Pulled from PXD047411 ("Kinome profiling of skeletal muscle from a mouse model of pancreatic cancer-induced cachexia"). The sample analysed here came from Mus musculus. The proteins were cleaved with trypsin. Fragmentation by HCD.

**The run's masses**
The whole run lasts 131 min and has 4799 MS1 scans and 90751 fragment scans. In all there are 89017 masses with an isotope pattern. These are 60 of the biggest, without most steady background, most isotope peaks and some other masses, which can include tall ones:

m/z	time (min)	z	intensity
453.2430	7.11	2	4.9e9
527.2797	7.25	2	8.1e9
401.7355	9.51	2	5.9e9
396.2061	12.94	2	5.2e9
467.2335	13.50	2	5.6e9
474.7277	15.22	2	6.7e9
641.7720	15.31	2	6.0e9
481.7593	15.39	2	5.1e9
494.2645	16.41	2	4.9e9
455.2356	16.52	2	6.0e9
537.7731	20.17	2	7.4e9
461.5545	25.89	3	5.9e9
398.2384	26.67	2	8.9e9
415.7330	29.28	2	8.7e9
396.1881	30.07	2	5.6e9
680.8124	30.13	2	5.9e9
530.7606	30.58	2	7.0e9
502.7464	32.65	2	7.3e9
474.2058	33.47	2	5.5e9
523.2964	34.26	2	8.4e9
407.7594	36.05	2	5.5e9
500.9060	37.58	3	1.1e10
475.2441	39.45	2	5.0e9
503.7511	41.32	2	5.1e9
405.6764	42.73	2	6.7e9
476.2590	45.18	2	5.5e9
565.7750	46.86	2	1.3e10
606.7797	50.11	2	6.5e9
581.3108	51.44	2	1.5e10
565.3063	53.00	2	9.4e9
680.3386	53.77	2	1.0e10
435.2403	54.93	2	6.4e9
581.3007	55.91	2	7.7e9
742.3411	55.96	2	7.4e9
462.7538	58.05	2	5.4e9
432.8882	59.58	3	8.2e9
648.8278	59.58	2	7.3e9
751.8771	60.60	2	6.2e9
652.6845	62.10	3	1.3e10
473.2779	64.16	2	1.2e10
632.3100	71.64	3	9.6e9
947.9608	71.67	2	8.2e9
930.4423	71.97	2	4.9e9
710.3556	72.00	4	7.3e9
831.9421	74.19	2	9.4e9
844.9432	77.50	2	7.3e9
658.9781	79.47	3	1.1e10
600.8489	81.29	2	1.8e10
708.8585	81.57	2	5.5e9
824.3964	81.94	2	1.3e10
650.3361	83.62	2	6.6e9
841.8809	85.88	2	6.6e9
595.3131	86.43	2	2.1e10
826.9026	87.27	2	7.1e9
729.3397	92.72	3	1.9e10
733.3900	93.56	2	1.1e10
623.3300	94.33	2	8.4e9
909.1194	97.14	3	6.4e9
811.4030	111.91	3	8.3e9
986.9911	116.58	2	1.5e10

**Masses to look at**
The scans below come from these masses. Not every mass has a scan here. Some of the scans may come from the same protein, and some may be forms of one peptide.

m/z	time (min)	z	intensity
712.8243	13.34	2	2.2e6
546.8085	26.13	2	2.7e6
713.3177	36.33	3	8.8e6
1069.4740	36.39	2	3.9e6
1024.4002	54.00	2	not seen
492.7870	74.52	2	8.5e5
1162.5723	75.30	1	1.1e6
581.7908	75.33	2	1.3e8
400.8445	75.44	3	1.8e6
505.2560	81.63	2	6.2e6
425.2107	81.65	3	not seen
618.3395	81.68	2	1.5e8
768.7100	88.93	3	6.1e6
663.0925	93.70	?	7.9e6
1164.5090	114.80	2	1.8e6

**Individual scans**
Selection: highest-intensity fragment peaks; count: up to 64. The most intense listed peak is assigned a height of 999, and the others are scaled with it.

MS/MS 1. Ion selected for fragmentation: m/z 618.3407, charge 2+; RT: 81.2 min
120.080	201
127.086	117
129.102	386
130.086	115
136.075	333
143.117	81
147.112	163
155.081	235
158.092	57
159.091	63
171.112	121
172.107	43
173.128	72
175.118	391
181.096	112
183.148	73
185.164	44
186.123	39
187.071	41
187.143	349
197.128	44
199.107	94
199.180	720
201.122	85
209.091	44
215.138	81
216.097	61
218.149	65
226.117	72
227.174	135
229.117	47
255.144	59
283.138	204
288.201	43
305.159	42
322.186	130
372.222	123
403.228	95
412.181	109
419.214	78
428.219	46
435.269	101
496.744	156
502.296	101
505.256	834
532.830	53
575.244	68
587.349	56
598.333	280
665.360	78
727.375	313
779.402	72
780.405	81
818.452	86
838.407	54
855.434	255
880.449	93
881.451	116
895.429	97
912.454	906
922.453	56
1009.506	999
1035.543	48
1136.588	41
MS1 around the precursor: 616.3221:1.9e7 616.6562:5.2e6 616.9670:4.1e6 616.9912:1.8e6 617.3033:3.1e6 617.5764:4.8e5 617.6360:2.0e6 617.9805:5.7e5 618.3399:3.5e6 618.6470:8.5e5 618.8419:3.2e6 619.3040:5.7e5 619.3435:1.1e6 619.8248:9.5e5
Possible sequences:
1) LIPGQEYIFR | confident, 99%
From: Titin (Ttn, A2ASS6)
Matched peaks:
ion	m/z
imm. F	120.080
int. PG-CO	127.086
imm. Y	136.075
int. PG	155.081
y1-NH3	158.092
y1	175.118
a2	199.180
b2	227.174
int. PGQ	283.138
y2-NH3	305.159
y2	322.186
int. PGQE	412.181
y6-H2O²⁺	419.214
y6²⁺	428.219
y3	435.269
y8-NH3²⁺	496.744
y8²⁺	505.256
int. PGQEY	575.244
y4	598.333
y5	727.375
y6-NH3	838.407
y6	855.434
y7-NH3	895.429
y7	912.454
y8	1009.506

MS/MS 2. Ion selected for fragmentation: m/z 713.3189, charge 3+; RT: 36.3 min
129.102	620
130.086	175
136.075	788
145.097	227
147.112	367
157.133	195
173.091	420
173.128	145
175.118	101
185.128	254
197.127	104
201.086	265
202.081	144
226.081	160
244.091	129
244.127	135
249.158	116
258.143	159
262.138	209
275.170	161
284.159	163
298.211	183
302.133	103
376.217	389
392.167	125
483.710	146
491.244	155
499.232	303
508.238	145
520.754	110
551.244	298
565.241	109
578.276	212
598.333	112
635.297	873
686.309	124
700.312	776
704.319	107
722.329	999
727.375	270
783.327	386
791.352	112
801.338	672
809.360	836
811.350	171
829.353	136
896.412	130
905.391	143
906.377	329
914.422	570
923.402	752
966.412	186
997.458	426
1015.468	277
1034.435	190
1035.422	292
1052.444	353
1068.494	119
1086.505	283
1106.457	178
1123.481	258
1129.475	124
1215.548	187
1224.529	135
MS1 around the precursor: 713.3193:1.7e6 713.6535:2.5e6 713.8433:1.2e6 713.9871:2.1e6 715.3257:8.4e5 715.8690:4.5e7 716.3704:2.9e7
Possible sequences:
1) KDSGYYSLTAENSSGSDTQK | confident, 99%
From: Titin (Ttn, A2ASS6)
Matched peaks:
ion	m/z
y1-H2O	129.102
y1-NH3	130.086
imm. Y	136.075
int. TA-CO	145.097
y1	147.112
int. TA	173.091
int. AE	201.086
int. NS	202.081
int. EN-H2O	226.081
int. EN	244.091
b2	244.127
y2-NH3	258.143
y2	275.170
int. TAE	302.133
y3	376.217
b7-H2O²⁺	392.167
y4	491.244
b9-H2O²⁺	499.232
b9²⁺	508.238
b5	551.244
y5	578.276
y6	635.297
y7-H2O	704.319
y7	722.329
b7-H2O	783.327
y8-H2O	791.352
b7	801.338
y8	809.360
b8-H2O	896.412
y9-H2O	905.391
y9-NH3	906.377
b8	914.422
y9	923.402
b9-H2O	997.458
b9	1015.468
y10-H2O	1034.435
y10-NH3	1035.422
y10	1052.444
b10-H2O	1068.494
b10	1086.505
y11-NH3	1106.457
y11	1123.481
b11	1215.548
y12	1224.529

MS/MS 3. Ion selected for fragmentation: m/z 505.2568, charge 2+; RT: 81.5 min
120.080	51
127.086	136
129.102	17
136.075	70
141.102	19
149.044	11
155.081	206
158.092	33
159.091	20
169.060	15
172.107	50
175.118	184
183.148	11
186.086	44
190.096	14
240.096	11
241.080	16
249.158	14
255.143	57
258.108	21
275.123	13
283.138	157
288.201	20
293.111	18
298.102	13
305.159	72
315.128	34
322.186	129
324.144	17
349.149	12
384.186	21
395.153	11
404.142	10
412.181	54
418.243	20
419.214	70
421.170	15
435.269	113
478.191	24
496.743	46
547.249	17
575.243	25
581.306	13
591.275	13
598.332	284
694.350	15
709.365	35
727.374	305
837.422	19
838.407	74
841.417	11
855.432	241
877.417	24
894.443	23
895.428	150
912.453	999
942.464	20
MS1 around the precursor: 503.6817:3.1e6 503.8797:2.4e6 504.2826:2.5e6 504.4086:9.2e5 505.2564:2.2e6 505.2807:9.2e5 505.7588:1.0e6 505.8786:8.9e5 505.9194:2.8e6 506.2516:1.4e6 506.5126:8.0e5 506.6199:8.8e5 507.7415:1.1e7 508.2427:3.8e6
Compared with scan 1, this peptide measures about 226.17 Da lighter. The peaks in common include that scan's y1, y2, y3, y4, y5, y6 and y7.
Possible sequences:
1) PGQEYIFR | confident, 99%
From: Titin (Ttn, A2ASS6)
Matched peaks:
ion	m/z
imm. F	120.080
a2	127.086
imm. Y	136.075
b2	155.081
y1-NH3	158.092
y1	175.118
int. GQ	186.086
int. QE-H2O	240.096
a3	255.143
int. QE	258.108
b3	283.138
int. EY	293.111
y2-NH3	305.159
int. GQE	315.128
y2	322.186
a4	384.186
b4-NH3	395.153
b4	412.181
y3-NH3	418.243
y6-H2O²⁺	419.214
int. QEY	421.170
y3	435.269
int. GQEY	478.191
precursor-NH3²⁺	496.743
a5	547.249
b5	575.243
y4-NH3	581.306
y4	598.332
y5-H2O	709.365
y5	727.374
y6-H2O	837.422
y6-NH3	838.407
y6	855.432
y7-H2O	894.443
y7-NH3	895.428
y7	912.453

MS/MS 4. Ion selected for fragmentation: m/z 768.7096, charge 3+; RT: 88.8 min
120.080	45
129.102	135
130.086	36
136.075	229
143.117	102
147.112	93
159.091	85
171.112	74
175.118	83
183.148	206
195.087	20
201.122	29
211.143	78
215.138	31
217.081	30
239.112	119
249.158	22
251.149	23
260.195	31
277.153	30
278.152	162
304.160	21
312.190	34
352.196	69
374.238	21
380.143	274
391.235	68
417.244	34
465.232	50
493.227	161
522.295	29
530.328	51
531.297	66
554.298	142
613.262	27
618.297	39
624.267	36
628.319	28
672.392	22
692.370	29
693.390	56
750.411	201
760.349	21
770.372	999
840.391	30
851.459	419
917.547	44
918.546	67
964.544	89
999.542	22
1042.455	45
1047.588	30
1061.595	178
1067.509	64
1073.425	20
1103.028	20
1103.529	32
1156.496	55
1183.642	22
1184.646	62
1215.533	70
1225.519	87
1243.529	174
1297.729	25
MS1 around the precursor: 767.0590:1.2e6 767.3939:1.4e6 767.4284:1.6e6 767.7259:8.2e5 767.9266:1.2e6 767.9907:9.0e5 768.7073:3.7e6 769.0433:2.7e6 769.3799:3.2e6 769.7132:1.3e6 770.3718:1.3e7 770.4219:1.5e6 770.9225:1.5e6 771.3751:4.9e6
Possible sequences:
1) VAWDRPDSDGGSPITGYLIER | confident, 99%
From: Titin (Ttn, A2ASS6)
Matched peaks:
ion	m/z
imm. Y	136.075
a2	143.117
imm. W	159.091
b2	171.112
y1	175.118
y2	304.160
int. PIT	312.190
y3	417.244
y9-H2O²⁺	522.295
y4	530.328
y9²⁺	531.297
b12-H2O²⁺	613.262
b5	628.319
y5	693.390
y6	750.411
b7	840.391
y7	851.459
y8	964.544
b9	1042.455
y9	1061.595
y19²⁺	1067.509
y20²⁺	1103.028
y20²⁺ 13C	1103.529
b11	1156.496
a12	1215.533
b12-H2O	1225.519
b12	1243.529

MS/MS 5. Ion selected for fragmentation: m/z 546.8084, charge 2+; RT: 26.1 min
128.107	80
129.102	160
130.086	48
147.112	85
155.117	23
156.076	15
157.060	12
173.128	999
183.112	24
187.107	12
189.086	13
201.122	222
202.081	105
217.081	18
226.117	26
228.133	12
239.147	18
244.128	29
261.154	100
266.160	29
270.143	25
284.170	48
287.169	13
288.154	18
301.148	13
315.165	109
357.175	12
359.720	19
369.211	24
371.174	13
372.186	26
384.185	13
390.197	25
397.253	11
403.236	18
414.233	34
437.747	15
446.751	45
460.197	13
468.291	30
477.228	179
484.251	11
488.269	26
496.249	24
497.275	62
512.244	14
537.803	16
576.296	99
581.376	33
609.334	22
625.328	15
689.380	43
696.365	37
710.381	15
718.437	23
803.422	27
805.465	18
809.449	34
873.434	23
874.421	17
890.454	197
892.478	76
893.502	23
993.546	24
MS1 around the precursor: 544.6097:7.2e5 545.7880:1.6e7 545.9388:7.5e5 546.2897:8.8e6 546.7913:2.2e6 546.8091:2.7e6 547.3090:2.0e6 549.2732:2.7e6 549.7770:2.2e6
Possible sequences:
1) VTSSHLAIHK | confident, 99%
From: Titin (Ttn, A2ASS6)
Matched peaks:
ion	m/z
y1-H2O	129.102
y1-NH3	130.086
y1	147.112
a2	173.128
b2-H2O	183.112
int. TS	189.086
b2	201.122
y2-H2O	266.160
b3-H2O	270.143
y2	284.170
b3	288.154
b4-H2O	357.175
y6²⁺	359.720
y3	397.253
y7²⁺	403.236
y8-H2O²⁺	437.747
y8²⁺	446.751
y4	468.291
a5	484.251
y9-H2O²⁺	488.269
y9²⁺	497.275
b5	512.244
precursor-H2O²⁺	537.803
y5	581.376
b6	625.328
b7	696.365
y6	718.437
y7	805.465
b8	809.449
y9	993.546

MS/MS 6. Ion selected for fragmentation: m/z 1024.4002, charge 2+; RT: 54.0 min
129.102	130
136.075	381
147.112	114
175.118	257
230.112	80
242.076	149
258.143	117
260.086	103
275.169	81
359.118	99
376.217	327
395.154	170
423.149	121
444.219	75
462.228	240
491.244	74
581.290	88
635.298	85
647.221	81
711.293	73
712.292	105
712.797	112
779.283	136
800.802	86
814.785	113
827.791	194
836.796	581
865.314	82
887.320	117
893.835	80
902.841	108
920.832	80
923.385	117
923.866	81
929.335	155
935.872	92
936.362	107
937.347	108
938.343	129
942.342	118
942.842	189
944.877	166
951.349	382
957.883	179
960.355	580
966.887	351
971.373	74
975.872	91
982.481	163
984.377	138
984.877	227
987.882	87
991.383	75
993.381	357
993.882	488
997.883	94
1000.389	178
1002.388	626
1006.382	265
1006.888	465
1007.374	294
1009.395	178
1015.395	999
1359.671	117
Against scan 2, the neutral mass is about 90.15 Da lighter. Recurring here: scan 2's y1, y2, y3, y4 and y6.
Possible sequences:
1) DSGYYSLTAENSSGSDTQK plus a calcium ion in place of two protons (+37.947 Da), site not determined | probable, 90%
From: Titin (Ttn, A2ASS6)
Matched peaks:
ion	m/z
y1-H2O	129.102
imm. Y	136.075
y1	147.112
b3-H2O	242.076
y2-NH3	258.143
b3	260.086
y2	275.169
y3	376.217
a4	395.154
b4	423.149
y4	491.244
y6	635.298
y18-H2O²⁺	957.883
y18²⁺	966.887
precursor-H2O²⁺	1015.395

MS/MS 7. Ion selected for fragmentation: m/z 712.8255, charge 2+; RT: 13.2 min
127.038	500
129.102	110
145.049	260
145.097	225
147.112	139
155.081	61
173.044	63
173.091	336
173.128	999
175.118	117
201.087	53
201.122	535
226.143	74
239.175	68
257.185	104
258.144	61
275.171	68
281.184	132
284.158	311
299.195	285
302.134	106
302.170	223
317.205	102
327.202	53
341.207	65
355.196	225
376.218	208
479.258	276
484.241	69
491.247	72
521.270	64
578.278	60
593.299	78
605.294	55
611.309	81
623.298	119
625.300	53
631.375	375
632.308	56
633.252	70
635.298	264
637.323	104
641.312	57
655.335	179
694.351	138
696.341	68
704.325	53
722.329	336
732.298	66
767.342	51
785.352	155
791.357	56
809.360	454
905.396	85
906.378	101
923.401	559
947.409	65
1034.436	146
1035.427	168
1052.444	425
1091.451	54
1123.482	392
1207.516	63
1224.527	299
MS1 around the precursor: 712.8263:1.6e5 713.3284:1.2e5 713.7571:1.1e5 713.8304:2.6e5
Compared with scan 2, this peptide measures about 713.30 Da lighter. The peaks in common include that scan's y5, y6, y7, y8, y9, y10, y11 and y12. Shifted by that mass: that scan's b8 to 201.122 (b2 here), b9 to 302.170 (b3 here).
Possible sequences:
1) SLTAENSSGSDTQK | confident, 99%
From: Titin (Ttn, A2ASS6)
Matched peaks:
ion	m/z
y1-H2O	129.102
int. TA-CO	145.097
y1	147.112
int. TA-H2O	155.081
int. TA	173.091
a2	173.128
int. AE	201.087
b2	201.122
y2-NH3	258.144
y2	275.171
b3-H2O	284.158
int. TAE	302.134
b3	302.170
b4-H2O	355.196
y3	376.218
b5-H2O	484.241
y4	491.247
y5	578.278
y6	635.298
y7	722.329
y8-H2O	791.357
y8	809.360
y9-H2O	905.396
y9-NH3	906.378
y9	923.401
y10-H2O	1034.436
y10-NH3	1035.427
y10	1052.444
y11	1123.482
y12	1224.527

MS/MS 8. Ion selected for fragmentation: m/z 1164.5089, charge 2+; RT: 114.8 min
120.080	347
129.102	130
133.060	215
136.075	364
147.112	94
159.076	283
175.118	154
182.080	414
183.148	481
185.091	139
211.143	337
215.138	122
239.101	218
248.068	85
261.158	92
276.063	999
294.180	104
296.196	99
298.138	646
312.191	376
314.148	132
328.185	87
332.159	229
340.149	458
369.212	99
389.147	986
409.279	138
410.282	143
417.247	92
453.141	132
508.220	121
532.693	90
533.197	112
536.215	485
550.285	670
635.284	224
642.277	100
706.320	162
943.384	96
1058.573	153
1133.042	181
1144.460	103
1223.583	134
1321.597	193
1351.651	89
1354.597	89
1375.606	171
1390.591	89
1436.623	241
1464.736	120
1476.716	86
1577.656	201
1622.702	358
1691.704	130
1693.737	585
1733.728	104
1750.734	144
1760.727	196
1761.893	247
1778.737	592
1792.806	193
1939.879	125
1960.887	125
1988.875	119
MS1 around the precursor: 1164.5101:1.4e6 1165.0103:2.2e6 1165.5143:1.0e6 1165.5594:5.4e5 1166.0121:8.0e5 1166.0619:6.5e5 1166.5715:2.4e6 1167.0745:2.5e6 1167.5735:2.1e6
Possible sequences:
1) DC(+57.02)IFVAWDRPDSDGGSPITGY | confident, 99%
From: Titin (Ttn, A2ASS6)
Matched peaks:
ion	m/z
imm. F	120.080
imm. Y	136.075
int. TG	159.076
y1	182.080
int. PI-CO	183.148
int. SP	185.091
int. PI	211.143
int. IT	215.138
y2	239.101
a2	248.068
int. IF	261.158
b2	276.063
int. PIT-H2O	294.180
int. PIT	312.191
y3	340.149
int. PITG	369.212
b3	389.147
a4	508.220
b4	536.215
y5	550.285
b5	635.284
b6	706.320
y13	1321.597
b11	1375.606
y14	1436.623
b13	1577.656
y15	1622.702
b15	1691.704
y16	1693.737
a16	1750.734
b16-H2O	1760.727
b16	1778.737
y17	1792.806
y18	1939.879
a18	1960.887
b18	1988.875

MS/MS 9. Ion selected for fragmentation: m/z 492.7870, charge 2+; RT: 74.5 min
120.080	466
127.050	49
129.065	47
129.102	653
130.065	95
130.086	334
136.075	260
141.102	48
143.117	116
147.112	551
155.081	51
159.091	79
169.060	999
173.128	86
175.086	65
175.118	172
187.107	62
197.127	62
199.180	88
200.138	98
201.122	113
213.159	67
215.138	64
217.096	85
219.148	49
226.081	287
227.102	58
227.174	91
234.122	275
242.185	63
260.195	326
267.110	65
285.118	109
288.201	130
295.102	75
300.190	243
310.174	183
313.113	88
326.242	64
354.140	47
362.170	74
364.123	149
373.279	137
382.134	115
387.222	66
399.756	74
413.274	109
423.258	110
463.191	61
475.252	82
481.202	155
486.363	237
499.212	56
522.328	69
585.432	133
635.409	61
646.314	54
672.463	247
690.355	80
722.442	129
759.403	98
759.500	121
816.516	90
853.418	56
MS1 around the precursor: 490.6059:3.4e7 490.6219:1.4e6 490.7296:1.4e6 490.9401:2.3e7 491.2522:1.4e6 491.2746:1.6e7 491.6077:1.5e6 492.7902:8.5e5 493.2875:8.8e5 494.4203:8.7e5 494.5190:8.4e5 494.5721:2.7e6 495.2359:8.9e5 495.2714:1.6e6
Possible sequences:
1) AD(-18.01)GSSVLIIK | probable, 90%
From: Titin (Ttn, A2ASS6)
Matched peaks:
ion	m/z
y1-H2O	129.102
y1-NH3	130.086
y1	147.112
b2	169.060
int. SV	187.107
int. LI-CO	199.180
int. VL	213.159
b3	226.081
int. LI	227.174
y2-H2O	242.185
y2	260.195
a4	285.118
b4-H2O	295.102
int. SVL	300.190
b4	313.113
int. VLI	326.242
y3	373.279
b5-H2O	382.134
int. SSVL	387.222
y8-H2O²⁺	399.756
int. SVLI	413.274
b6-H2O	481.202
y4	486.363
b6	499.212
y5	585.432
y6	672.463
y7	759.500
y8	816.516

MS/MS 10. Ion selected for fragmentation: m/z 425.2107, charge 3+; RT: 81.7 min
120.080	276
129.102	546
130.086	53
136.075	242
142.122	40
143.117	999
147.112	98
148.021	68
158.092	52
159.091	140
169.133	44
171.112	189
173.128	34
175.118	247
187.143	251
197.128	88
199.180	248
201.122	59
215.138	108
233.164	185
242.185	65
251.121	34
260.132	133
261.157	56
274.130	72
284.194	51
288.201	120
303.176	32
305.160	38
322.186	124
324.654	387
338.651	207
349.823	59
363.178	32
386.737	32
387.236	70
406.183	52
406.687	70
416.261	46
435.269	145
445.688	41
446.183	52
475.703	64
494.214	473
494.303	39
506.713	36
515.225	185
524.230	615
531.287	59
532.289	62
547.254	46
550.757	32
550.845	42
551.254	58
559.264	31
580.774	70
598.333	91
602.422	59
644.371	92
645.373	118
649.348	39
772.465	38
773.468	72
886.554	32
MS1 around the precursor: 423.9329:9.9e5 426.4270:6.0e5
Relative to scan 1, this peptide measures about 37.94 Da heavier. Shared peaks include scan 1's y1, y2, y3 and y4. Moved by the same mass, divided by the ion's charge: scan 1's y8²⁺ to 524.230.
Possible sequences:
1) LIPGQEYIFR + a calcium ion in place of two protons (+37.947 Da) (site open) | probable, 90%
From: Titin (Ttn, A2ASS6)
Matched peaks:
ion	m/z
imm. F	120.080
imm. Y	136.075
y1-NH3	158.092
y1	175.118
a2	199.180
y2-NH3	305.160
y2	322.186
y8³⁺	349.823
y3	435.269
y7²⁺	475.703
y8-H2O²⁺	515.225
y8²⁺	524.230
y9²⁺	580.774
y4	598.333

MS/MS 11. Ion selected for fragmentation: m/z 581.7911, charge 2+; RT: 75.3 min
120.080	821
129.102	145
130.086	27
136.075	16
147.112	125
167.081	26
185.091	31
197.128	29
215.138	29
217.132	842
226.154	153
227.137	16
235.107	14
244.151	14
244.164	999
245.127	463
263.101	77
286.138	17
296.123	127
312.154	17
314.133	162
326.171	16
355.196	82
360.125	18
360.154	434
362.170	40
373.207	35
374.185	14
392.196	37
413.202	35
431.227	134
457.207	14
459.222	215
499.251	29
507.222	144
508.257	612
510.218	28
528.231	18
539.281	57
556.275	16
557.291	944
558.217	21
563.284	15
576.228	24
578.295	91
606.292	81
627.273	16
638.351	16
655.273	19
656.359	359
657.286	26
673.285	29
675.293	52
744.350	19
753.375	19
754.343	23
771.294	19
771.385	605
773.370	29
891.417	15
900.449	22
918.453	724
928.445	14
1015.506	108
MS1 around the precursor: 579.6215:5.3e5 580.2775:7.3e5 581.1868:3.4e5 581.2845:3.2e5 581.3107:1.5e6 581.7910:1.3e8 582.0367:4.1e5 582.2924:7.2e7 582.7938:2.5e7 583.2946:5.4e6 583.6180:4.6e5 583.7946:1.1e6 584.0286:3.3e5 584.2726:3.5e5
Possible sequences:
1) FPFDVPSEPK | confident, 99%
From: Titin (Ttn, A2ASS6)
Matched peaks:
ion	m/z
imm. F	120.080
y1-H2O	129.102
y1-NH3	130.086
y1	147.112
int. PS-H2O	167.081
int. PS	185.091
int. VP	197.128
a2	217.132
y2-H2O	226.154
y2-NH3	227.137
int. FD-CO	235.107
y2	244.164
b2	245.127
int. FD	263.101
int. PSE-H2O	296.123
int. DVP	312.154
int. PSE	314.133
y3-H2O	355.196
int. PFD	360.154
int. FDV	362.170
y3	373.207
b3-H2O	374.185
b3	392.196
int. VPSE	413.202
int. PFDV	459.222
y9-H2O²⁺	499.251
b4	507.222
y9²⁺	508.257
y5-H2O	539.281
int. PFDVP	556.275
y5	557.291
a5	578.295
b5	606.292
y6-H2O	638.351
y6	656.359
y7-H2O	753.375
y7	771.385
y8-H2O	900.449
y8	918.453
y9	1015.506

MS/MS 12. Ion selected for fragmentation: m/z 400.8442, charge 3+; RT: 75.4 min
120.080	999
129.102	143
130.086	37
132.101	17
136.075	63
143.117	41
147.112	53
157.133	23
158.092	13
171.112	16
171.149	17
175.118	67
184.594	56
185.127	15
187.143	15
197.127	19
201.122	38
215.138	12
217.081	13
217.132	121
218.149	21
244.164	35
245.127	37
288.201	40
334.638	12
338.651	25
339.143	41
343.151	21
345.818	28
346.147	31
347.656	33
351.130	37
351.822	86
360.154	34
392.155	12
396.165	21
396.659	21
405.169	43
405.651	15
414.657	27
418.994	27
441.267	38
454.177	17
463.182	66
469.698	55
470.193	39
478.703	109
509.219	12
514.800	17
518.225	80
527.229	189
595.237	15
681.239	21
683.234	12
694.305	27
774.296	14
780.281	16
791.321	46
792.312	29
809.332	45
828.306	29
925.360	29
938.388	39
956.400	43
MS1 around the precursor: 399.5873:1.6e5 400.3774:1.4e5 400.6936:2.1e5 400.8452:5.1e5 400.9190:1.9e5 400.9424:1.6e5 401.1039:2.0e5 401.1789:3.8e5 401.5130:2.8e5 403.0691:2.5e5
Against scan 11, the neutral mass is about 37.94 Da heavier. Recurring here: scan 11's b2, y1 and y2. Moved by the same mass, divided by the ion's charge: that scan's y5 to 595.237, y6 to 694.305, y7 to 809.332, y8 to 956.400, y9²⁺ to 527.229.
Possible sequences:
1) FPFDVPSEPK, carrying a calcium ion in place of two protons (+37.947 Da) at an undetermined site | probable, 90%
From: Titin (Ttn, A2ASS6)
Matched peaks:
ion	m/z
imm. F	120.080
y1-H2O	129.102
y1-NH3	130.086
y1	147.112
int. VP	197.127
a2	217.132
y2	244.164
b2	245.127
y6-H2O²⁺	338.651
y6-NH3²⁺	339.143
y6²⁺	347.656
y9³⁺	351.822
int. PFD	360.154
y7-H2O²⁺	396.165
y7-NH3²⁺	396.659
y7²⁺	405.169
y8-H2O²⁺	469.698
y8-NH3²⁺	470.193
y8²⁺	478.703
y9-H2O²⁺	518.225
y9²⁺	527.229
y5	595.237
y6	694.305
y7-H2O	791.321
y7-NH3	792.312
y7	809.332
y8-H2O	938.388
y8	956.400

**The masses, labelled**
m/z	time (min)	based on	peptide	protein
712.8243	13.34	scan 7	SLTAENSSGSDTQK	Ttn
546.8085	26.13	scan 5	VTSSHLAIHK	Ttn
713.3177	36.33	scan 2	KDSGYYSLTAENSSGSDTQK	Ttn
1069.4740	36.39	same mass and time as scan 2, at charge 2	KDSGYYSLTAENSSGSDTQK	Ttn
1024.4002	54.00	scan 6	DSGYYSLTAENSSGSDTQK and a calcium ion in place of two protons (+37.947 Da), position not fixed by the fragments	Ttn
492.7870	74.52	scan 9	AD(-18.01)GSSVLIIK	Ttn
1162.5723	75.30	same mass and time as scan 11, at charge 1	FPFDVPSEPK	Ttn
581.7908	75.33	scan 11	FPFDVPSEPK	Ttn
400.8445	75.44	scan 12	FPFDVPSEPK with a calcium ion in place of two protons (+37.947 Da) (unlocalised)	Ttn
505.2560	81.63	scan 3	PGQEYIFR	Ttn
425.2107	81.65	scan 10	LIPGQEYIFR, carrying a calcium ion in place of two protons (+37.947 Da) at an undetermined site	Ttn
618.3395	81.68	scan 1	LIPGQEYIFR	Ttn
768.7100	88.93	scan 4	VAWDRPDSDGGSPITGYLIER	Ttn
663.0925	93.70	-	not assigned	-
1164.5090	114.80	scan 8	DC(+57.02)IFVAWDRPDSDGGSPITGY	Ttn

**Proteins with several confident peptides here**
- Scans 1, 2, 3, 4, 5, 6, 7, 8, 9, 10, 11 and 12: 10 peptides of Titin (Ttn, A2ASS6). These scans cover residues 20729-20748, 20753-20772, 20845-20854, 20876-20885 and 20895-20919 of its 35213 residues.